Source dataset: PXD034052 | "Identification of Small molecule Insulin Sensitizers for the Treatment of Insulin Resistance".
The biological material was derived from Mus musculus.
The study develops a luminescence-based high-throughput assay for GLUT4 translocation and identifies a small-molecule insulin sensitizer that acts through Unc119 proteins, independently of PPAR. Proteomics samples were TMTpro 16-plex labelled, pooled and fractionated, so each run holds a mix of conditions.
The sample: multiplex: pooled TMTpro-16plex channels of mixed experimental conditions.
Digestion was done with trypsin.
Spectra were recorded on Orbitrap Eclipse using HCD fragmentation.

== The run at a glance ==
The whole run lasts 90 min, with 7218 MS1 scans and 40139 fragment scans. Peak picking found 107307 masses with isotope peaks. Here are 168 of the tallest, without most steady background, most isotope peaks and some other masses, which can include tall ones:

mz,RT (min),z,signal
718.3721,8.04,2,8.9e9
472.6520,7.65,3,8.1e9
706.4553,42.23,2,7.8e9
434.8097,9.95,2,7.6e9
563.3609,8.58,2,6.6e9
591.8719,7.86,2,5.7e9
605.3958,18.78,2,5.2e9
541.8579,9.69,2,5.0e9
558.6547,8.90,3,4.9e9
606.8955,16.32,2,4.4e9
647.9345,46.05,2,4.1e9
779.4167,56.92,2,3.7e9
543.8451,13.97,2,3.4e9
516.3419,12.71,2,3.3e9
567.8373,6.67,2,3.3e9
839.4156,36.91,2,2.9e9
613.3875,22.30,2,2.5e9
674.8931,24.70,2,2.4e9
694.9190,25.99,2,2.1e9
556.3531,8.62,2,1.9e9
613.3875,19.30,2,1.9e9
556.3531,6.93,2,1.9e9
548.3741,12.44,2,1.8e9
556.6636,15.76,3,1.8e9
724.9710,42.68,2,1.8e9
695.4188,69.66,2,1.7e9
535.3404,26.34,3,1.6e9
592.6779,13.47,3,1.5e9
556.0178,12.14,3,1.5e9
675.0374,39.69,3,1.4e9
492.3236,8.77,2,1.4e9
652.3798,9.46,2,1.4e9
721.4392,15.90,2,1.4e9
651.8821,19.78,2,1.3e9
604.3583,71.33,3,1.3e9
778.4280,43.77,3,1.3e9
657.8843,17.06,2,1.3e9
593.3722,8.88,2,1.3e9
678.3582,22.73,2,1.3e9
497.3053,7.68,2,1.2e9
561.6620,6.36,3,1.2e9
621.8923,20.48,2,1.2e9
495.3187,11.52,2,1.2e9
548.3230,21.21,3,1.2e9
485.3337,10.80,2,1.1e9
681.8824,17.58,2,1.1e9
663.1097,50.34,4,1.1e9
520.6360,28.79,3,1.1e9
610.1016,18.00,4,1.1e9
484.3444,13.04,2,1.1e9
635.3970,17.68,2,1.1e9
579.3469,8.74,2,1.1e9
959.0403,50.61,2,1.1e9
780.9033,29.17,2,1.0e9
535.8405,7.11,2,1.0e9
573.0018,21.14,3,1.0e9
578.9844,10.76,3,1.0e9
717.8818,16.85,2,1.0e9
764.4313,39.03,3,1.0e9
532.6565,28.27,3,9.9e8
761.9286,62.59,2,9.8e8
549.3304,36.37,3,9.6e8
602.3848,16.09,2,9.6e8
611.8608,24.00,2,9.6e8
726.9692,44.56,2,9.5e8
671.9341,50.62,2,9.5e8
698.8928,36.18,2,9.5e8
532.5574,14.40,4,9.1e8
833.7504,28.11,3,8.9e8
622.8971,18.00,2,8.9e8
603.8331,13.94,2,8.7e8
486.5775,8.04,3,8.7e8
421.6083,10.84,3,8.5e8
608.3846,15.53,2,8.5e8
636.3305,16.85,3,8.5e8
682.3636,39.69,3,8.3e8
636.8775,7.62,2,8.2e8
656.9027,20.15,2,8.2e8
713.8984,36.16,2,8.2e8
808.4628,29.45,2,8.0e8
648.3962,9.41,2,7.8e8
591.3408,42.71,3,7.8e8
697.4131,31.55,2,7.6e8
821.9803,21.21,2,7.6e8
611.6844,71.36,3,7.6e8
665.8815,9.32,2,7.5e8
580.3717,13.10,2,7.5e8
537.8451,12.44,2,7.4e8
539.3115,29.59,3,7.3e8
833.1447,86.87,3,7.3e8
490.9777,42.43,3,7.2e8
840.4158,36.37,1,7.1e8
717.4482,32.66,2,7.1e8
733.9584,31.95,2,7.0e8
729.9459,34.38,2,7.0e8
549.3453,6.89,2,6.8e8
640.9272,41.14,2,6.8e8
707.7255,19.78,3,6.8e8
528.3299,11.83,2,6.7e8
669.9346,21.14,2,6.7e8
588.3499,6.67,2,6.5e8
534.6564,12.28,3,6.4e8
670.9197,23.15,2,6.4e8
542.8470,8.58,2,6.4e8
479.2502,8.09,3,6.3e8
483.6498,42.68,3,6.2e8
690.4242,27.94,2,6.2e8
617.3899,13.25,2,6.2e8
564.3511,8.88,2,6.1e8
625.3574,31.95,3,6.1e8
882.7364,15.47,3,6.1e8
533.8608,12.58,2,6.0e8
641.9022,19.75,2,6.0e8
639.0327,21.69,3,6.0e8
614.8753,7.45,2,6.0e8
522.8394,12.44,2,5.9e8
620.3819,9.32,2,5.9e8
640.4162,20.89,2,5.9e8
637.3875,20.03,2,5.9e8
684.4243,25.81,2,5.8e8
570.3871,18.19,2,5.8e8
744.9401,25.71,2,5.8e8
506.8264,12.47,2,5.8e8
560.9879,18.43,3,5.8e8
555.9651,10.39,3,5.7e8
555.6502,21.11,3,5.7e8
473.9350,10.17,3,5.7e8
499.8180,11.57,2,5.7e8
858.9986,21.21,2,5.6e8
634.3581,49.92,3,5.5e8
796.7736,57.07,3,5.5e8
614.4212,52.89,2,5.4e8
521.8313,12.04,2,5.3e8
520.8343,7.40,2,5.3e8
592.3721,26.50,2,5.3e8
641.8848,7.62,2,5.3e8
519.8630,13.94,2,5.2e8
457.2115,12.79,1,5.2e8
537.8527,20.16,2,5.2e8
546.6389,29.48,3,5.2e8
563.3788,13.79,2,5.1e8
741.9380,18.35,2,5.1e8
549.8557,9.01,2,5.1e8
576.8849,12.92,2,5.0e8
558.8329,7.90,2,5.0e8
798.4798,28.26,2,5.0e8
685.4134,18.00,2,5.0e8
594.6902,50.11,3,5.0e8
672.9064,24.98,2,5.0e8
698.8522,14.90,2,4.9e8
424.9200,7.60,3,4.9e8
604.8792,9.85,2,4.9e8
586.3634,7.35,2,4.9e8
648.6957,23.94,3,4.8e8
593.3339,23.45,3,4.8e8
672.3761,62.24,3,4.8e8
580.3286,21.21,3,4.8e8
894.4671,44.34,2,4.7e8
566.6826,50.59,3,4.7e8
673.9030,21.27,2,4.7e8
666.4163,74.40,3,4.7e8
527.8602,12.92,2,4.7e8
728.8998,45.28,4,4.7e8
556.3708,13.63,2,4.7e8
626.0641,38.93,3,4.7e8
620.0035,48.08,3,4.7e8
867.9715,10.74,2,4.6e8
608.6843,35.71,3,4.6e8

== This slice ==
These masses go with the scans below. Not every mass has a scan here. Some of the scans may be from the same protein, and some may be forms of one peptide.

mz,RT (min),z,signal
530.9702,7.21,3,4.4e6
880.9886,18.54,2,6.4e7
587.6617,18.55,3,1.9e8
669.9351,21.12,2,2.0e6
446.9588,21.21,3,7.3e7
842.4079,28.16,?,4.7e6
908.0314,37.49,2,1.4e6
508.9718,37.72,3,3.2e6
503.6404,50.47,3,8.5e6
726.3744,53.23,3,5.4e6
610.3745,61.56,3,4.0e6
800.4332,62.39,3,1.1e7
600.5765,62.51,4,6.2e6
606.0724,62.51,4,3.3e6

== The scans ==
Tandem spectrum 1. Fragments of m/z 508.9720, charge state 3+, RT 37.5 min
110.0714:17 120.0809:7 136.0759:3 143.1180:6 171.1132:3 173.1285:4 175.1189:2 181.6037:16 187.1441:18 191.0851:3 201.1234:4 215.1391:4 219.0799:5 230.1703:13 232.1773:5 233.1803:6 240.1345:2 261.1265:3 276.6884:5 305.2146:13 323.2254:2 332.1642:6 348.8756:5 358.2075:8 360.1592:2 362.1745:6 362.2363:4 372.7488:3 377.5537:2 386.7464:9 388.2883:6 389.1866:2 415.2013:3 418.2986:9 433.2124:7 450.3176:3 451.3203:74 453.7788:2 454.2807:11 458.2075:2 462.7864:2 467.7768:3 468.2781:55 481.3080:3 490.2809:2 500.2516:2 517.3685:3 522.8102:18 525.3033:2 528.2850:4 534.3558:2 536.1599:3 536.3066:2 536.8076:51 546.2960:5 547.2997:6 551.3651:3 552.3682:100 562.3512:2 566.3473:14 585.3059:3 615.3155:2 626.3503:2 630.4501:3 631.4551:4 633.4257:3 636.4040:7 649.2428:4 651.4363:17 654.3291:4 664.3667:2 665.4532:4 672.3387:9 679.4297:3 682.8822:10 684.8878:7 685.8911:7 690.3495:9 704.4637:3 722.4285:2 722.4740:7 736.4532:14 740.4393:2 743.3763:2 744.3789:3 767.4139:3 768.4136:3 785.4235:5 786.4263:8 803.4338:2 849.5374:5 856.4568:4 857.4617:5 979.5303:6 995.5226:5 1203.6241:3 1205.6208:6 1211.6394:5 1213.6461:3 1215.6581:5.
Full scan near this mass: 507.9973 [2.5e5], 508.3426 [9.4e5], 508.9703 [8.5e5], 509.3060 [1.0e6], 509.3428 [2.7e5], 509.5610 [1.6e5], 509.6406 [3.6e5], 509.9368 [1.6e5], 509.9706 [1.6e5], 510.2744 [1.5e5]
Peak assignments: 187.1441: a2, 215.1391: b2, 276.6884: y2++, 305.2146: tag ion, 332.1642: internal-LM(+15.99)A, 362.1745: b3, 389.1866: internal-M(+15.99)ALG, 415.2013: b4-H2O, 433.2124: b4, 451.3203: y1, 481.3080: y7-H2O++, 528.2850: b5-H2O, 534.3558: y2-H2O, 546.2960: b5, 552.3682: y2, 585.3059: b6-H2O, 626.3503: b7-CH4SO, 633.4257: y3-H2O, 651.4363: y3, 672.3387: b7-H2O, 690.3495: b7, 704.4637: y4-H2O, 722.4740: y4, 785.4235: b8-H2O, 803.4338: b8, 856.4568: b9-H2O
What it could be:
1. TLM(+15.99)ALGSLAVTK(+304.21) - 99%
From: Transgelin (Tagln, P37804)

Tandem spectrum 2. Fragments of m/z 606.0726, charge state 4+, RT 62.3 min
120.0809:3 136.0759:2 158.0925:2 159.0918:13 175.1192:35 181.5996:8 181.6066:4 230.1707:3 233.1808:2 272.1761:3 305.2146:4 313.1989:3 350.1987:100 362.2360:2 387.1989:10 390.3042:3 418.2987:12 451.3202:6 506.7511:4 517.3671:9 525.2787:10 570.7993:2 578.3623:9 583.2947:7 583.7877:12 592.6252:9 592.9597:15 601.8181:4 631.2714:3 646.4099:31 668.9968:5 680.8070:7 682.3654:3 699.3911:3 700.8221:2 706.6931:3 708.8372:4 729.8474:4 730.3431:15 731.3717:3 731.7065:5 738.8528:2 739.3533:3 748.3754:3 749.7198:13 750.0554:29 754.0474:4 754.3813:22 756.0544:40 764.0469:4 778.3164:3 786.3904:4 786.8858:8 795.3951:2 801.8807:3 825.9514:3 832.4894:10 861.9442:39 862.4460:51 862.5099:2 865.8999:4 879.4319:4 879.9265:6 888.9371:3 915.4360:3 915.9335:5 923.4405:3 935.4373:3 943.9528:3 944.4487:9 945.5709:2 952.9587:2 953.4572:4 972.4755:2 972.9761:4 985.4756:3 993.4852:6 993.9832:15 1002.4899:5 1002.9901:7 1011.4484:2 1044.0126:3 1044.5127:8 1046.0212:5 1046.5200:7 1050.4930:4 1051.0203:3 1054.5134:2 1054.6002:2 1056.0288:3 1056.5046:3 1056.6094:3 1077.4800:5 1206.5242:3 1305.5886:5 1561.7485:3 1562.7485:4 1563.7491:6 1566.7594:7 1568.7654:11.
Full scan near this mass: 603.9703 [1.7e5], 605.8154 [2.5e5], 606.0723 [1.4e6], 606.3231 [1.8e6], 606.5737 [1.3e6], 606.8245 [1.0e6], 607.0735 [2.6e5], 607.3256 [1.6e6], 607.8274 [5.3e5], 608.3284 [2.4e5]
Peak assignments: 158.0925: y1-NH3, 159.0918: immonium W, 175.1192: y1, 305.2146: tag ion, 313.1989: internal-VGR, 350.1987: y6++, 387.1989: y3, 390.3042: a1, 418.2987: b1, 517.3671: b2, 583.2947: y5-NH3, 592.6252: y15+++, 592.9597: y15+++ isotope, 601.8181: p-NH3++++, 631.2714: y11-NH3++, 646.4099: b3, 680.8070: y12-NH3++, 682.3654: y6-NH3, 699.3911: y6, 729.8474: y13-H2O++, 730.3431: y13-NH3++, 738.8528: y13++, 739.3533: y13++ isotope, 786.3904: y14-H2O++, 786.8858: y14-NH3++, 795.3951: y14++, 832.4894: b4, 879.4319: y15-H2O++, 879.9265: y15-NH3++, 915.4360: y8-H2O, 943.9528: y16-H2O++, 944.4487: y16-NH3++, 945.5709: b5, 952.9587: y16++, 953.4572: y16++ isotope, 993.4852: y17-H2O++, 993.9832: y17-NH3++, 1002.4899: y17++, 1002.9901: y17++ isotope
What it could be:
1. (+304.21)-LVEWIVVQC(+57.02)GPDVGRPDR with a sodium ion in place of a proton (+21.982 Da); the site is not settled - 40%
From: Transgelin (Tagln, P37804), if the peptide is right

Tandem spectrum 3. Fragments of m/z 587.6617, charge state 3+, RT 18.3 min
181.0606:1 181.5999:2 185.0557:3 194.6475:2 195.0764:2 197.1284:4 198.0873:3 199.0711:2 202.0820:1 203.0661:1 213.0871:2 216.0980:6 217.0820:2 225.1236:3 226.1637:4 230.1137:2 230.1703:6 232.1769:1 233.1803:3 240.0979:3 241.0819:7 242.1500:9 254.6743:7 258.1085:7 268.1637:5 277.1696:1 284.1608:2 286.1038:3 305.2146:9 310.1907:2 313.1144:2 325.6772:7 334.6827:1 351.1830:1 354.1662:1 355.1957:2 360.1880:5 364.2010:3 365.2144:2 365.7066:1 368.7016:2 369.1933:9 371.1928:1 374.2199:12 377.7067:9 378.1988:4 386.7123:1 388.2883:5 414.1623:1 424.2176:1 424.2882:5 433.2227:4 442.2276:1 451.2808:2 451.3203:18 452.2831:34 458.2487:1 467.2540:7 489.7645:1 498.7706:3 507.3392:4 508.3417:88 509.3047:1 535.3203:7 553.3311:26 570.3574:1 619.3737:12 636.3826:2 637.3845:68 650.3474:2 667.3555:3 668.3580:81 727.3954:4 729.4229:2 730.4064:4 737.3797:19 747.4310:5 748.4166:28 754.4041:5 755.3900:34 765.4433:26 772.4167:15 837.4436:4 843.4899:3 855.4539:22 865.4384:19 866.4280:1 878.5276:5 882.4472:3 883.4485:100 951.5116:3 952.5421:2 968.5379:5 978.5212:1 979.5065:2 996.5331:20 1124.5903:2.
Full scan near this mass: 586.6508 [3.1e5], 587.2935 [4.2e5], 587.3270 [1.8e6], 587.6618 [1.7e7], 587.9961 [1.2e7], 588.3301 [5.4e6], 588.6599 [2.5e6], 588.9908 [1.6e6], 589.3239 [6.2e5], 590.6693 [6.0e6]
Peak assignments: 185.0557: internal-DS-H2O, 198.0873: internal-SQ-H2O, 199.0711: internal-TD-H2O, 203.0661: internal-DS, 216.0980: internal-SQ, 217.0820: internal-TD, 226.1637: y1++, 230.1137: internal-QE-CO, 240.0979: internal-QE-H2O, 242.1500: internal-QL, 254.6743: y2++, 258.1085: internal-QE, 305.2146: tag ion, 310.1907: y3-H2O++, 371.1928: internal-LQE, 374.2199: y4-H2O++, 424.2882: a1, 451.3203: y1, 452.2831: b1, 508.3417: y2, 535.3203: b2-H2O, 553.3311: b2, 619.3737: y3-H2O, 637.3845: y3, 650.3474: b3-H2O, 668.3580: b3, 727.3954: a4, 737.3797: b4-H2O, 747.4310: y4-H2O, 748.4166: y4-NH3, 755.3900: b4, 765.4433: y4, 855.4539: a5, 865.4384: b5-H2O, 866.4280: b5-NH3, 878.5276: y5, 883.4485: b5, 968.5379: a6, 978.5212: b6-H2O, 979.5065: b6-NH3, 996.5331: b6, 1124.5903: b7
What it could be:
1. (+304.21)-FTDSQLQEGK(+304.21) - 99%
From: Transgelin (Tagln, P37804)

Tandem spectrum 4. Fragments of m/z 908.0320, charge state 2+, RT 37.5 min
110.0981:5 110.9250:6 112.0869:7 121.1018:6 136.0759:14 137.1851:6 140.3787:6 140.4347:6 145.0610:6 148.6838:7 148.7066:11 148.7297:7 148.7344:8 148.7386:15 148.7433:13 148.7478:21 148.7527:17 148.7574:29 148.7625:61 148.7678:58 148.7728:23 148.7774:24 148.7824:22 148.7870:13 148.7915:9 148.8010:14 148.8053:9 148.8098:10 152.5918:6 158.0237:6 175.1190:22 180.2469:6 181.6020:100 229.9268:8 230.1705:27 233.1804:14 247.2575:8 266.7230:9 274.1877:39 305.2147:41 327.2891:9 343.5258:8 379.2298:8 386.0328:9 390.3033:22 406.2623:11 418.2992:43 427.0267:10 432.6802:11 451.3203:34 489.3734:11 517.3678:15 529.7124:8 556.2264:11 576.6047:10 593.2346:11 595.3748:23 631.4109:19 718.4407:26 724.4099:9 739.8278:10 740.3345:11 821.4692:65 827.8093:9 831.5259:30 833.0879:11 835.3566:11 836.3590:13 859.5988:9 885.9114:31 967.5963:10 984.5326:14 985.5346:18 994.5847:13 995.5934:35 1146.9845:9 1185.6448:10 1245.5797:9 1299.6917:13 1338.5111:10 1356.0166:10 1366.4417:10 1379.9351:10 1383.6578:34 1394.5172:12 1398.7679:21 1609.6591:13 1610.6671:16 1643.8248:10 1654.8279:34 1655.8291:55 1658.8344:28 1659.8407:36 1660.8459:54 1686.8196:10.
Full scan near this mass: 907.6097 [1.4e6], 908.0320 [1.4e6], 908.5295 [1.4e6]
Peak assignments: 136.0759: immonium Y, 305.2147: tag ion, 390.3033: a1, 418.2992: b1, 451.3203: y1, 489.3734: a2, 517.3678: b2, 595.3748: y3, 631.4109: b3, 718.4407: b4, 724.4099: y4, 821.4692: y5, 831.5259: b5, 984.5326: y6, 994.5847: b6
What it could be:
1. (+304.21)-LVNSLYPEGSK(+304.21) - 99%
From: Transgelin (Tagln, P37804)

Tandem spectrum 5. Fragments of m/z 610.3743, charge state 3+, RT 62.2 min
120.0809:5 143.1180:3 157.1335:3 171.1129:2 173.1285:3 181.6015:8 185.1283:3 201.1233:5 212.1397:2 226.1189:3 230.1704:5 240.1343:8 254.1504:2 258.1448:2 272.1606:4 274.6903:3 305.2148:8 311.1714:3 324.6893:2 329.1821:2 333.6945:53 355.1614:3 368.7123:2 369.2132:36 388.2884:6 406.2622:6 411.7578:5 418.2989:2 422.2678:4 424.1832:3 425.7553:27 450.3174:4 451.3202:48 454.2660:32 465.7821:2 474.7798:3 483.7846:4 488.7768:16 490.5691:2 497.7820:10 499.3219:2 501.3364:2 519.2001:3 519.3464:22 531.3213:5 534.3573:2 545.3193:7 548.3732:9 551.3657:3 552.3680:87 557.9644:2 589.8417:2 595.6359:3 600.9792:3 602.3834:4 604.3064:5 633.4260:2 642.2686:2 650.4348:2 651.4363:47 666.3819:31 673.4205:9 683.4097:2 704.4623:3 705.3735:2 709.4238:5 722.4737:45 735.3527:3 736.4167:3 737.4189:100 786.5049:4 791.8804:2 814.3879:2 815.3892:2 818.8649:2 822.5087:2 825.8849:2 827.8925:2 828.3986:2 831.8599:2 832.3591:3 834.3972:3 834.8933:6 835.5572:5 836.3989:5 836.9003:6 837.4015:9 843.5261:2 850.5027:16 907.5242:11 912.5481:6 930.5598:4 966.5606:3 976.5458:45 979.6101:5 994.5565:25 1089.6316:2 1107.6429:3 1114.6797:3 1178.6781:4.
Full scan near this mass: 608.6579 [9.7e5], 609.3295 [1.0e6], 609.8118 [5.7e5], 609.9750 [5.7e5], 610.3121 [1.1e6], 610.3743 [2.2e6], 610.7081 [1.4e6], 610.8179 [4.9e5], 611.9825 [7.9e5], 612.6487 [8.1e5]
Against scan 1, the neutral mass is about 304.21 Da heavier. The peaks in common include that scan's y1, y2, y3 and y4. Shifted by that mass: that scan's b2 to 519.3464, b3 to 666.3819, b4 to 737.4189, b5 to 850.5027, b7 to 994.5565.
Peak assignments: 143.1180: internal-LG-CO, 157.1335: internal-AL-CO, 171.1129: internal-LG, 173.1285: internal-SL-CO, 185.1283: internal-AL, 201.1233: internal-SL, 240.1343: internal-LGS-H2O, 254.1504: internal-SLA-H2O, 258.1448: internal-LGS, 272.1606: internal-SLA, 305.2148: tag ion, 329.1821: internal-ALGS, 406.2622: b1, 451.3202: y1, 501.3364: b2-H2O, 519.3464: b2, 534.3573: y2-H2O, 552.3680: y2, 602.3834: b3-CH4SO, 633.4260: y3-H2O, 651.4363: y3, 666.3819: b3, 673.4205: b4-CH4SO, 704.4623: y4-H2O, 709.4238: a4, 722.4737: y4, 737.4189: b4, 786.5049: b5-CH4SO, 822.5087: a5, 835.5572: y5, 843.5261: b6-CH4SO, 850.5027: b5, 907.5242: b6, 930.5598: b7-CH4SO, 966.5606: a7, 976.5458: b7-H2O, 979.6101: y7, 994.5565: b7, 1089.6316: b8-H2O, 1107.6429: b8, 1114.6797: b9-CH4SO, 1178.6781: b9
What it could be:
1. (+304.21)-TLM(+15.99)ALGSLAVTK(+304.21) - 99%
From: Transgelin (Tagln, P37804)

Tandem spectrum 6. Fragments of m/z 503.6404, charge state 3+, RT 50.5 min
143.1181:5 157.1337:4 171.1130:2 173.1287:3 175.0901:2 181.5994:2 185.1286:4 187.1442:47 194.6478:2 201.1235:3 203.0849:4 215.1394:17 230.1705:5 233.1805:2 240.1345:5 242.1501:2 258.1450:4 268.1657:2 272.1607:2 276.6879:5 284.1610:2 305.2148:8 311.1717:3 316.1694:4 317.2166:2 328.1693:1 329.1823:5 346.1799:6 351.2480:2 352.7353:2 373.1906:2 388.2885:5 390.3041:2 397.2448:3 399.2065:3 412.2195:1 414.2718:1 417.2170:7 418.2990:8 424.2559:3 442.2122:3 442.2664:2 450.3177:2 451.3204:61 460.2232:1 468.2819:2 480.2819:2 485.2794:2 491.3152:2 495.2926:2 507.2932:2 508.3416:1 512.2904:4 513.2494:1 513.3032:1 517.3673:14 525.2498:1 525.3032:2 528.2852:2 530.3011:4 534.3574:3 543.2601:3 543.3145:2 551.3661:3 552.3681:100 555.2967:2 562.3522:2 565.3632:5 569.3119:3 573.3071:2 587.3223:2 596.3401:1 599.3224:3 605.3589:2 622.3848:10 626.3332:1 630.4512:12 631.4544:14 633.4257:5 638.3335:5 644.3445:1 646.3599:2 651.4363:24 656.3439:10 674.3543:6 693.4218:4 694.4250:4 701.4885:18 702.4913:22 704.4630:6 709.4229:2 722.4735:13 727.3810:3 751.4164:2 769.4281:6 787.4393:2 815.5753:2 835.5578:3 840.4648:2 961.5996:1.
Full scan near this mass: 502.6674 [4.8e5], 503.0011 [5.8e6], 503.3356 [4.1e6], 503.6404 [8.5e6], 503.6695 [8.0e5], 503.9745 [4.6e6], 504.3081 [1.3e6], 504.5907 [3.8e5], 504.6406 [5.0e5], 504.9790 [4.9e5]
Against scan 1, the neutral mass is about 15.99 Da lighter. Recurring here: scan 1's b2, y1, y2, y2++, y3 and y4. Moved by the same mass: that scan's b3 to 346.1799, b4 to 417.2170, b5 to 530.3011, b7 to 674.3543, b8 to 787.4393.
Peak assignments: 143.1181: internal-LG-CO, 157.1337: internal-AL-CO, 171.1130: internal-LG, 173.1287: internal-SL-CO, 175.0901: internal-MA-CO, 185.1286: internal-AL, 187.1442: a2, 201.1235: internal-SL, 203.0849: internal-MA, 215.1394: b2, 240.1345: internal-LGS-H2O, 242.1501: internal-ALG, 258.1450: internal-LGS, 272.1607: internal-SLA, 276.6879: y2++, 305.2148: tag ion, 316.1694: internal-LMA, 317.2166: y3-H2O++, 328.1693: b3-H2O, 329.1823: internal-ALGS, 346.1799: b3, 352.7353: y4-H2O++, 373.1906: internal-MALG, 399.2065: b4-H2O, 417.2170: b4, 451.3204: y1, 512.2904: b5-H2O, 530.3011: b5, 534.3574: y2-H2O, 552.3681: y2, 569.3119: b6-H2O, 587.3223: b6, 633.4257: y3-H2O, 646.3599: a7, 651.4363: y3, 656.3439: b7-H2O, 674.3543: b7, 704.4630: y4-H2O, 722.4735: y4, 769.4281: b8-H2O, 787.4393: b8, 835.5578: y5, 840.4648: b9-H2O, 961.5996: y7-H2O
What it could be:
1. TLMALGSLAVTK(+304.21) - 99%
From: Transgelin (Tagln, P37804)

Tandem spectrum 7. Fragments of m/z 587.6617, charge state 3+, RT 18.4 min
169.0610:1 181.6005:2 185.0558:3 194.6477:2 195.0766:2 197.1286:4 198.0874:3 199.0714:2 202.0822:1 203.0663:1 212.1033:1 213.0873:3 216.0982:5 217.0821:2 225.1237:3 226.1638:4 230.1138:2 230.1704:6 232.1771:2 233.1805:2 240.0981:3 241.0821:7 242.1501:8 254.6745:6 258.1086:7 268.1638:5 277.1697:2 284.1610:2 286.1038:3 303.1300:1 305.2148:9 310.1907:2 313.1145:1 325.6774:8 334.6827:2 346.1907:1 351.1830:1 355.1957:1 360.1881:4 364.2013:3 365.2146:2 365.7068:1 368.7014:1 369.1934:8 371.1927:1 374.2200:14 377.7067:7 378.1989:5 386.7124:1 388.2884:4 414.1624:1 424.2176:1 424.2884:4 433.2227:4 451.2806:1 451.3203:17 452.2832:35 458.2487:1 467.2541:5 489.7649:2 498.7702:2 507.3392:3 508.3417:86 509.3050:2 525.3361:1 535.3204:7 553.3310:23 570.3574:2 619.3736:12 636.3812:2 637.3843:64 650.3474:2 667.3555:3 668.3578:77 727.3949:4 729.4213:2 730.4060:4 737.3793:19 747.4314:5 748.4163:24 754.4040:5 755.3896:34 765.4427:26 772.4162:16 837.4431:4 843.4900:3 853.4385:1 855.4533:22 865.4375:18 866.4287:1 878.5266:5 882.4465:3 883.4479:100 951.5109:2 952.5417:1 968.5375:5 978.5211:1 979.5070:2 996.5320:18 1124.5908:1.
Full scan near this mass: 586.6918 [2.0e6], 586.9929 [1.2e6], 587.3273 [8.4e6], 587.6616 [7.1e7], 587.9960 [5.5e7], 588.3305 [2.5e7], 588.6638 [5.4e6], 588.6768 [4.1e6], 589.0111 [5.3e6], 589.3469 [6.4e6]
The same precursor as scan 3 and at about the same time. Recurring here: scan 3's b7, y1, y1++, y2, y2++, y3, y4 and y5.
Peak assignments: 185.0558: internal-DS-H2O, 198.0874: internal-SQ-H2O, 199.0714: internal-TD-H2O, 203.0663: internal-DS, 216.0982: internal-SQ, 217.0821: internal-TD, 226.1638: y1++, 230.1138: internal-QE-CO, 240.0981: internal-QE-H2O, 242.1501: internal-QL, 254.6745: y2++, 258.1086: internal-QE, 305.2148: tag ion, 310.1907: y3-H2O++, 371.1927: internal-LQE, 374.2200: y4-H2O++, 424.2884: a1, 451.3203: y1, 452.2832: b1, 508.3417: y2, 525.3361: a2, 535.3204: b2-H2O, 553.3310: b2, 619.3736: y3-H2O, 637.3843: y3, 650.3474: b3-H2O, 668.3578: b3, 727.3949: a4, 737.3793: b4-H2O, 747.4314: y4-H2O, 748.4163: y4-NH3, 755.3896: b4, 765.4427: y4, 855.4533: a5, 865.4375: b5-H2O, 866.4287: b5-NH3, 878.5266: y5, 883.4479: b5, 968.5375: a6, 978.5211: b6-H2O, 979.5070: b6-NH3, 996.5320: b6, 1124.5908: b7
What it could be:
1. (+304.21)-FTDSQLQEGK(+304.21) - 99%
From: Transgelin (Tagln, P37804)

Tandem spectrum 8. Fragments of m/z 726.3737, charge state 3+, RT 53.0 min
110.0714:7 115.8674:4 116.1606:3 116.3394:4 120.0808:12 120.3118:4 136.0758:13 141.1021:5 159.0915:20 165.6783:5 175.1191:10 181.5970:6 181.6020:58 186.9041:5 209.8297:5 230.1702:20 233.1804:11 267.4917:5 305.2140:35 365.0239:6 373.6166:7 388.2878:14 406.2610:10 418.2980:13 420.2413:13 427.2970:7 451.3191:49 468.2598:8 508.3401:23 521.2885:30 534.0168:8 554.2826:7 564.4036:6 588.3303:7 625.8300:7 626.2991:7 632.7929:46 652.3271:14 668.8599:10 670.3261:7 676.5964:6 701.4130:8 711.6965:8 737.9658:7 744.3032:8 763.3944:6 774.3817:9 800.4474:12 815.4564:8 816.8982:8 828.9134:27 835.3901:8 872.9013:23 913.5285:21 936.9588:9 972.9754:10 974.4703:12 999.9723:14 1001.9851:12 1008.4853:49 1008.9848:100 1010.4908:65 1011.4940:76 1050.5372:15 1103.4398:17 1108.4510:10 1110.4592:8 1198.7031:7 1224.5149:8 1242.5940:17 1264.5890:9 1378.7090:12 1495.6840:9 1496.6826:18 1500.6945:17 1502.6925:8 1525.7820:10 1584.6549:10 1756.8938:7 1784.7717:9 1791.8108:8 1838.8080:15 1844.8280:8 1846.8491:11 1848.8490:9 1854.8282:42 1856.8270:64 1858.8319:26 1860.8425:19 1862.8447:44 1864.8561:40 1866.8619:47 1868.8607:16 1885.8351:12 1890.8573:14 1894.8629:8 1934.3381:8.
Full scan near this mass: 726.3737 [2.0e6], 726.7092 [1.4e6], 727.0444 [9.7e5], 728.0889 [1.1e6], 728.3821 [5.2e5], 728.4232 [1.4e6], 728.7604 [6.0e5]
Peak assignments: 120.0808: immonium F, 136.0758: immonium Y, 305.2140: tag ion, 406.2610: b1, 451.3191: y1, 508.3401: y2, 521.2885: b2, 625.8300: y8++, 652.3271: b3, 763.3944: y10++, 800.4474: y4, 828.9134: y11++, 913.5285: y5, 1010.4908: b6-H2O, 1011.4940: b6-H2O isotope, 1050.5372: y6, 1264.5890: b8, 1378.7090: y9, 1525.7820: y10
What it could be:
1. (+304.21)-TDMFQTVDLYEGK(+304.21), carrying a sodium ion in place of a proton (+21.982 Da) at an undetermined site - 90%
From: Transgelin (Tagln, P37804)

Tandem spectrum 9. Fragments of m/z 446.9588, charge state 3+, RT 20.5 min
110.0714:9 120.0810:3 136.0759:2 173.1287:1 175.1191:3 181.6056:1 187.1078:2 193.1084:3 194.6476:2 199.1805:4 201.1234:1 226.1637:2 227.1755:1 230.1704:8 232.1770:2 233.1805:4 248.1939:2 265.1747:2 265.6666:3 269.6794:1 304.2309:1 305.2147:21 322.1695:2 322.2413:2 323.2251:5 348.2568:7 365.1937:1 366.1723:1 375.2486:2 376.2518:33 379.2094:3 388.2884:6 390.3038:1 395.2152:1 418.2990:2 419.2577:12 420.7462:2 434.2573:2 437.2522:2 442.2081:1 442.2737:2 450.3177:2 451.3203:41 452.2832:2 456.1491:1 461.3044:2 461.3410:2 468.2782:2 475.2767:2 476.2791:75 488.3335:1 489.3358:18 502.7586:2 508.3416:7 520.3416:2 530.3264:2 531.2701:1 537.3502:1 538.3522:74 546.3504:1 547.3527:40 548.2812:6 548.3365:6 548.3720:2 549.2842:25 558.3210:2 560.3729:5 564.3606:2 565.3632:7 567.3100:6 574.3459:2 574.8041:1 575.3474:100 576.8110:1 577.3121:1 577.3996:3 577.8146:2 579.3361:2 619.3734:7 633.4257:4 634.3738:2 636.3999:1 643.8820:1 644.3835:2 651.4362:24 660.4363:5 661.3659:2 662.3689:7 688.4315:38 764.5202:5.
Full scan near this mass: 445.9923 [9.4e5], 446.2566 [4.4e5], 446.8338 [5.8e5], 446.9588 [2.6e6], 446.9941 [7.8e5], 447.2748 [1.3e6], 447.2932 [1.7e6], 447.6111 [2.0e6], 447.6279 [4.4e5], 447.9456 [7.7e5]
Peak assignments: 173.1287: internal-LS-CO, 199.1805: internal-IL-CO, 201.1234: internal-LS, 226.1637: y1++, 227.1755: internal-IL, 269.6794: y2++, 305.2147: tag ion, 419.2577: b1, 451.3203: y1, 476.2791: b2, 520.3416: y2-H2O, 538.3522: y2, 547.3527: a3, 558.3210: b3-NH3, 575.3474: b3, 633.4257: y3-H2O, 651.4362: y3, 660.4363: a4, 688.4315: b4, 764.5202: y4
What it could be:
1. (+304.21)-NGVILSK(+304.21) - 95%
From: Transgelin (Tagln, P37804)

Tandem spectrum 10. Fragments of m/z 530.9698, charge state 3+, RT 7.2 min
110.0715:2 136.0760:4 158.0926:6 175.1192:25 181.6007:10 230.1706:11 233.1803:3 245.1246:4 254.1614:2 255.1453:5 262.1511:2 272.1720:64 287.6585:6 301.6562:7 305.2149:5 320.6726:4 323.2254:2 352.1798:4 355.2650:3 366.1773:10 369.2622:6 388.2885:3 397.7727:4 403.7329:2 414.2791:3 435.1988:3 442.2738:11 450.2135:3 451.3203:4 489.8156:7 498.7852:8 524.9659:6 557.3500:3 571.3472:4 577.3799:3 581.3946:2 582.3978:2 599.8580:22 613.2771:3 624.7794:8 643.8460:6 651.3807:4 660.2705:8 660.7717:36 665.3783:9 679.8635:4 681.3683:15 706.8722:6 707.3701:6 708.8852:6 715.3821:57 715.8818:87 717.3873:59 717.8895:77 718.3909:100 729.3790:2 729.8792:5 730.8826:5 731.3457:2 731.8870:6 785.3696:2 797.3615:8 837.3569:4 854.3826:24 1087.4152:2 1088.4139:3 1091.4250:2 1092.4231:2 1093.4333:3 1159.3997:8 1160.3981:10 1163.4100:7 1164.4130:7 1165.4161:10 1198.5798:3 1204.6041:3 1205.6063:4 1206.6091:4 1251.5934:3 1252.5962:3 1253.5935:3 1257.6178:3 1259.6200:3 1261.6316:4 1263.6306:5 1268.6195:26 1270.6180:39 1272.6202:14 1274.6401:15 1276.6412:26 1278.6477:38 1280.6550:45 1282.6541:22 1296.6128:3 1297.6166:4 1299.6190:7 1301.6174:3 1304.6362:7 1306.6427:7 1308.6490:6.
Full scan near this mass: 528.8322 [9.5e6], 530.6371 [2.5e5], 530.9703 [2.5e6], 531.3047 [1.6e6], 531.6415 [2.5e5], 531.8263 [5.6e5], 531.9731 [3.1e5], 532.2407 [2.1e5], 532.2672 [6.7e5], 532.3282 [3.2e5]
Peak assignments: 136.0760: immonium Y, 158.0926: y1-NH3, 175.1192: y1, 245.1246: y2-NH3, 262.1511: y2, 305.2149: tag ion, 369.2622: b1++, 397.7727: b2++, 450.2135: y4, 489.8156: b4++, 524.9659: p-H2O+++, 571.3472: b5++, 599.8580: b6++, 613.2771: y5, 665.3783: b7++, 797.3615: y7, 837.3569: y8-NH3, 854.3826: y8
What it could be:
1. (+304.21)-K(+304.21)GPSYGMSR - 90%
From: Transgelin (Tagln, P37804)

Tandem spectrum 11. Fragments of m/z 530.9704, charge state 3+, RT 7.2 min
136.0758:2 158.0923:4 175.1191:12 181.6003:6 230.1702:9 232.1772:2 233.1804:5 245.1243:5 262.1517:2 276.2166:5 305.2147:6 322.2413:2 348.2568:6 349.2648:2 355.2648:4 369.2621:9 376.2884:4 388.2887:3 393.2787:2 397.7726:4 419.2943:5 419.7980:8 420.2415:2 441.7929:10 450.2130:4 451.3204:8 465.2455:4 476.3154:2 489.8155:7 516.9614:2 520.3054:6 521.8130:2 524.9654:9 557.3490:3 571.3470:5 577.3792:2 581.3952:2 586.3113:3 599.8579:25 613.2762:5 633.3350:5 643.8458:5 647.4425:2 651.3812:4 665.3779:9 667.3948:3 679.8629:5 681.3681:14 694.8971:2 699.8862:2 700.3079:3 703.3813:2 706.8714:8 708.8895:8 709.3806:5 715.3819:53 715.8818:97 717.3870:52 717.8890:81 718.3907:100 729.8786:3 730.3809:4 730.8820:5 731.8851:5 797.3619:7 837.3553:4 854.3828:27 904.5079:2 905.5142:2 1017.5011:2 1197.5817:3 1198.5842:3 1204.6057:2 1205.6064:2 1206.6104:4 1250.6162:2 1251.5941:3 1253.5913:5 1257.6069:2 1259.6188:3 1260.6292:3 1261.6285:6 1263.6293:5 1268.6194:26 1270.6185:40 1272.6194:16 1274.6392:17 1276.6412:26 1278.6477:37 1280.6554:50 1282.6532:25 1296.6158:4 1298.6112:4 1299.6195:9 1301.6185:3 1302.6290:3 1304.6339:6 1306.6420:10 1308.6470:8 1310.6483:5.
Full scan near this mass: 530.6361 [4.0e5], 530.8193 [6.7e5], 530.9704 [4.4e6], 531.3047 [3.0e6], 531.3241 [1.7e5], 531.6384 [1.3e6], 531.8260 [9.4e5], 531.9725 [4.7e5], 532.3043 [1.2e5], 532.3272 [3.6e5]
Same precursor as scan 10 and at about the same time. The peaks in common include scan 10's b6++, b7++, y1, y2, y4, y5, y7 and y8.
Peak assignments: 136.0758: immonium Y, 158.0923: y1-NH3, 175.1191: y1, 245.1243: y2-NH3, 262.1517: y2, 305.2147: tag ion, 369.2621: b1++, 397.7726: b2++, 450.2130: y4, 489.8155: b4++, 524.9654: p-H2O+++, 571.3470: b5++, 599.8579: b6++, 613.2762: y5, 665.3779: b7++, 699.8862: b8-H2O++, 700.3079: y6, 708.8895: b8++, 797.3619: y7, 837.3553: y8-NH3, 854.3828: y8
What it could be:
1. (+304.21)-K(+304.21)GPSYGMSR - 90%
From: Transgelin (Tagln, P37804)

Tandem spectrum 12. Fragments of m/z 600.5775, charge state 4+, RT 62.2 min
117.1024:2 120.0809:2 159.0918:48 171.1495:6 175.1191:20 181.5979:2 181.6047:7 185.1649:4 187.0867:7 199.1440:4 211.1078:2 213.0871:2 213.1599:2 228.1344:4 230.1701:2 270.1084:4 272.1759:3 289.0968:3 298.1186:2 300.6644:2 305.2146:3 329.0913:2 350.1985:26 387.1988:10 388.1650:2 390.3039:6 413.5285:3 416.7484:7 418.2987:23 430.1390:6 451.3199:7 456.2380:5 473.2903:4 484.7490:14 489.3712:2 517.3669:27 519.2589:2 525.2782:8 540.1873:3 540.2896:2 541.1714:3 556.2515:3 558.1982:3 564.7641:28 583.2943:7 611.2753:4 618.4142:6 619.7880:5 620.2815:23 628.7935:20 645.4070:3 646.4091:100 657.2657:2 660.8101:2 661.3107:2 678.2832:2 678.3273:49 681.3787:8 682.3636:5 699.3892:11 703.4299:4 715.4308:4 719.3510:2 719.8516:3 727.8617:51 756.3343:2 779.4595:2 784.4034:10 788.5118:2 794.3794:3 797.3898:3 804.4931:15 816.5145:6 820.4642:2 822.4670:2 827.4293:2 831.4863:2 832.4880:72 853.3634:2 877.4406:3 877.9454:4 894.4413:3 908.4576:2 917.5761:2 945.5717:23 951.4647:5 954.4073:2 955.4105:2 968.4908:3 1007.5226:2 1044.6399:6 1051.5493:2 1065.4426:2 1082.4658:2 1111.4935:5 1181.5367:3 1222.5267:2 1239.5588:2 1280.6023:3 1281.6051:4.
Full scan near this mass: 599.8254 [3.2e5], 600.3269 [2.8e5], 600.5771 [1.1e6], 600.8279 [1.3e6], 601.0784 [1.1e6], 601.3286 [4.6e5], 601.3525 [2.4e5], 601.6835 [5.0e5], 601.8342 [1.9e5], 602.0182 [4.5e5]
Peak assignments: 159.0918: immonium W, 171.1495: internal-VV-CO, 175.1191: y1, 185.1649: internal-IV-CO, 199.1440: internal-VV, 213.0871: internal-PD, 213.1599: internal-IV, 228.1344: internal-VQ, 270.1084: internal-GPD, 289.0968: internal-QC(+57.02), 300.6644: y5++, 305.2146: tag ion, 350.1985: y6++, 387.1988: y3, 388.1650: internal-VQC(+57.02), 390.3039: a1, 418.2987: b1, 430.1390: internal-C(+57.02)GPD, 456.2380: y8++, 484.7490: y9++, 489.3712: a2, 517.3669: b2, 525.2782: internal-PDVGR, 556.2515: y10-NH3++, 564.7641: y10++, 583.2943: y5-NH3, 618.4142: a3, 619.7880: y11-H2O++, 620.2815: y11-NH3++, 628.7935: y11++, 646.4091: b3, 678.3273: y12++, 681.3787: y6-H2O, 682.3636: y6-NH3, 699.3892: y6, 719.3510: y13-NH3++, 719.8516: y13-NH3++ isotope, 727.8617: y13++, 784.4034: y14++, 797.3898: y7-NH3, 804.4931: a4, 832.4880: b4, 877.4406: y15++, 877.9454: y15++ isotope, 894.4413: y8-NH3, 917.5761: a5, 945.5717: b5, 951.4647: y9-NH3, 968.4908: y9, 1044.6399: b6, 1111.4935: y10-NH3, 1239.5588: y11-NH3
What it could be:
1. (+304.21)-LVEWIVVQC(+57.02)GPDVGRPDR - 99%
From: Transgelin (Tagln, P37804)

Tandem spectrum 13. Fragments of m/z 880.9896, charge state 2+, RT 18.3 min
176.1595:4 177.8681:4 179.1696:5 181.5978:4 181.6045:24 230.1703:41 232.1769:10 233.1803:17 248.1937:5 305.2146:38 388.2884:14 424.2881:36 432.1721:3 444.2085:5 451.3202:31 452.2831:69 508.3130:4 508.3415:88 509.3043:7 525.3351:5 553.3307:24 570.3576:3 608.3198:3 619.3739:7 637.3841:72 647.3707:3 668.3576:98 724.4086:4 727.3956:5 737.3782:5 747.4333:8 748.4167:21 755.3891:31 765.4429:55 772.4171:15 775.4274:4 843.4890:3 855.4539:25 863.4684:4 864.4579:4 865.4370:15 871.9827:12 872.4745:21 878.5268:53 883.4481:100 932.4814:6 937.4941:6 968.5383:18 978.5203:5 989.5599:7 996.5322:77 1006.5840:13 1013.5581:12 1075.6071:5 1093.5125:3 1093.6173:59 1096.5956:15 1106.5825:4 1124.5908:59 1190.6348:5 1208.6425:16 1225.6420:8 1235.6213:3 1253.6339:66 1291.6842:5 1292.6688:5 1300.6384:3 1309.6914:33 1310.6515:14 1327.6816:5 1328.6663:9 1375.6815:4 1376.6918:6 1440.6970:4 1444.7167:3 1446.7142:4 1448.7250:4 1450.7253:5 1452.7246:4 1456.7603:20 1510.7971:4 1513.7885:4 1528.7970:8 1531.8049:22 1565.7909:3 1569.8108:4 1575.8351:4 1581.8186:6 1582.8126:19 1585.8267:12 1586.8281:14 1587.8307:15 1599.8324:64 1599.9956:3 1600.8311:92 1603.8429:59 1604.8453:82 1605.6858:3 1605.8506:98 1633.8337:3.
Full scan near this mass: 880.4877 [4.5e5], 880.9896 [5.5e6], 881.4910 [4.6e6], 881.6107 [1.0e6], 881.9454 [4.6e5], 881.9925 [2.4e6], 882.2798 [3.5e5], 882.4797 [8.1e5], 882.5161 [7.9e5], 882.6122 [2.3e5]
The same neutral mass as scan 3, in a different charge state and at about the same time. The peaks in common include that scan's b5, b6, b7, y1, y2, y3, y4 and y5.
Peak assignments: 305.2146: tag ion, 424.2881: a1, 432.1721: internal-TDSQ, 444.2085: internal-DSQL, 451.3202: y1, 452.2831: b1, 508.3415: y2, 525.3351: a2, 553.3307: b2, 619.3739: y3-H2O, 637.3841: y3, 668.3576: b3, 727.3956: a4, 737.3782: b4-H2O, 747.4333: y4-H2O, 748.4167: y4-NH3, 755.3891: b4, 765.4429: y4, 855.4539: a5, 865.4370: b5-H2O, 871.9827: p-H2O++, 872.4745: p-NH3++, 878.5268: y5, 883.4481: b5, 968.5383: a6, 978.5203: b6-H2O, 989.5599: y6-NH3, 996.5322: b6, 1006.5840: y6, 1075.6071: y7-H2O, 1093.6173: y7, 1096.5956: a7, 1106.5825: b7-H2O, 1124.5908: b7, 1190.6348: y8-H2O, 1208.6425: y8, 1225.6420: a8, 1235.6213: b8-H2O, 1253.6339: b8, 1291.6842: y9-H2O, 1309.6914: y9, 1310.6515: b9
What it could be:
1. (+304.21)-FTDSQLQEGK(+304.21) - 99%
From: Transgelin (Tagln, P37804)

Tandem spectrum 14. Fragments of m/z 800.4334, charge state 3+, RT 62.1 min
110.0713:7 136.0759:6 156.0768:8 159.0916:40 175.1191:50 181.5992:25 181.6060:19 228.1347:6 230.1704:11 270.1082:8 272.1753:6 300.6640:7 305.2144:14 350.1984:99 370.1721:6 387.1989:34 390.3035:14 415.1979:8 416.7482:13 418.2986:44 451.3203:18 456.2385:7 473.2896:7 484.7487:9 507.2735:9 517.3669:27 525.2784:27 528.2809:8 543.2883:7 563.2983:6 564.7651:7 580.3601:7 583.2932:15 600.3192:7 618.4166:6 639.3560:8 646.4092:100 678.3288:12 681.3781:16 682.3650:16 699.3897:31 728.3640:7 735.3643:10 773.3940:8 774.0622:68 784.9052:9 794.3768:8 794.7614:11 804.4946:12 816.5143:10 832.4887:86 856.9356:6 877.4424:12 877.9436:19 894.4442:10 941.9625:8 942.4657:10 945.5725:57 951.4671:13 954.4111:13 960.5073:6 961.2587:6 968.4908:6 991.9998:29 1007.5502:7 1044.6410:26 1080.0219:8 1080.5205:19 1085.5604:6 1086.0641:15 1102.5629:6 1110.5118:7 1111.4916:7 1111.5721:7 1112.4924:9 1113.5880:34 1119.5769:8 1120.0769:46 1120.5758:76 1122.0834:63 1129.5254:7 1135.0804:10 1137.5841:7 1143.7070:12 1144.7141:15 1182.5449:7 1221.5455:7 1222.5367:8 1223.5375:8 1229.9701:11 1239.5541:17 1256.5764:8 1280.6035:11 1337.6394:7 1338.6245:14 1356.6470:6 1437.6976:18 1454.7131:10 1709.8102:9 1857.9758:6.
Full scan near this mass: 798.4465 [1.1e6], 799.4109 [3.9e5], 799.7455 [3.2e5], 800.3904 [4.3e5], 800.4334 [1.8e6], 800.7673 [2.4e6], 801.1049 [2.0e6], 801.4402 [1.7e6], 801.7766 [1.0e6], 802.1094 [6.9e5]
Same neutral mass as scan 12, in a different charge state and at about the same time. Recurring here: that scan's y6, y6++, y8++, y9, y9++, y10++, y12++ and y15++.
Peak assignments: 159.0916: immonium W, 175.1191: y1, 228.1347: internal-VQ, 270.1082: internal-GPD, 300.6640: y5++, 305.2144: tag ion, 350.1984: y6++, 370.1721: y3-NH3, 387.1989: y3, 390.3035: a1, 415.1979: internal-VEW, 418.2986: b1, 456.2385: y8++, 484.7487: y9++, 517.3669: b2, 525.2784: internal-PDVGR, 528.2809: internal-VEWI, 564.7651: y10++, 583.2932: y5-NH3, 600.3192: y5, 618.4166: a3, 646.4092: b3, 678.3288: y12++, 681.3781: y6-H2O, 682.3650: y6-NH3, 699.3897: y6, 794.7614: p-NH3+++, 804.4946: a4, 832.4887: b4, 877.4424: y15++, 877.9436: y15++ isotope, 894.4442: y8-NH3, 941.9625: y16++, 942.4657: y16++ isotope, 945.5725: b5, 951.4671: y9-NH3, 968.4908: y9, 1044.6410: b6, 1110.5118: y10-H2O, 1111.4916: y10-NH3, 1112.4924: y10-NH3 isotope, 1143.7070: b7, 1144.7141: b7 isotope, 1239.5541: y11-NH3, 1256.5764: y11, 1337.6394: y12-H2O, 1338.6245: y12-NH3, 1437.6976: y13-NH3, 1454.7131: y13
What it could be:
1. (+304.21)-LVEWIVVQC(+57.02)GPDVGRPDR - 99%
From: Transgelin (Tagln, P37804)

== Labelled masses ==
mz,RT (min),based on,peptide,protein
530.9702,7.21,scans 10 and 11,(+304.21)-K(+304.21)GPSYGMSR,Tagln
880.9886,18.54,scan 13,(+304.21)-FTDSQLQEGK(+304.21),Tagln
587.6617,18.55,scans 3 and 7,(+304.21)-FTDSQLQEGK(+304.21),Tagln
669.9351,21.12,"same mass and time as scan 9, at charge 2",(+304.21)-NGVILSK(+304.21),Tagln
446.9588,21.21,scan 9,(+304.21)-NGVILSK(+304.21),Tagln
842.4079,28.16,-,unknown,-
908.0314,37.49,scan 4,(+304.21)-LVNSLYPEGSK(+304.21),Tagln
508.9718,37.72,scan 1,TLM(+15.99)ALGSLAVTK(+304.21),Tagln
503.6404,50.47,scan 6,TLMALGSLAVTK(+304.21),Tagln
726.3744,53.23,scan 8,(+304.21)-TDMFQTVDLYEGK(+304.21) + a sodium ion in place of a proton (+21.982 Da) (site open),Tagln
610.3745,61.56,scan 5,(+304.21)-TLM(+15.99)ALGSLAVTK(+304.21),Tagln
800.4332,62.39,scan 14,(+304.21)-LVEWIVVQC(+57.02)GPDVGRPDR,Tagln
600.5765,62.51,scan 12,(+304.21)-LVEWIVVQC(+57.02)GPDVGRPDR,Tagln
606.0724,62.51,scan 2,(+304.21)-LVEWIVVQC(+57.02)GPDVGRPDR with a sodium ion in place of a proton (+21.982 Da); the site is not settled (only a guess),"Tagln, if the peptide is right"

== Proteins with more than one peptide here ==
- Scans 1, 3, 4, 5, 6, 7, 8, 9, 10, 11, 12, 13 and 14: 7 peptides of Transgelin (Tagln, P37804). These scans cover residues 4-12, 30-47, 58-75, 109-121, 129-140 and 163-172 of its 201 residues. Scan 2 may belong here too.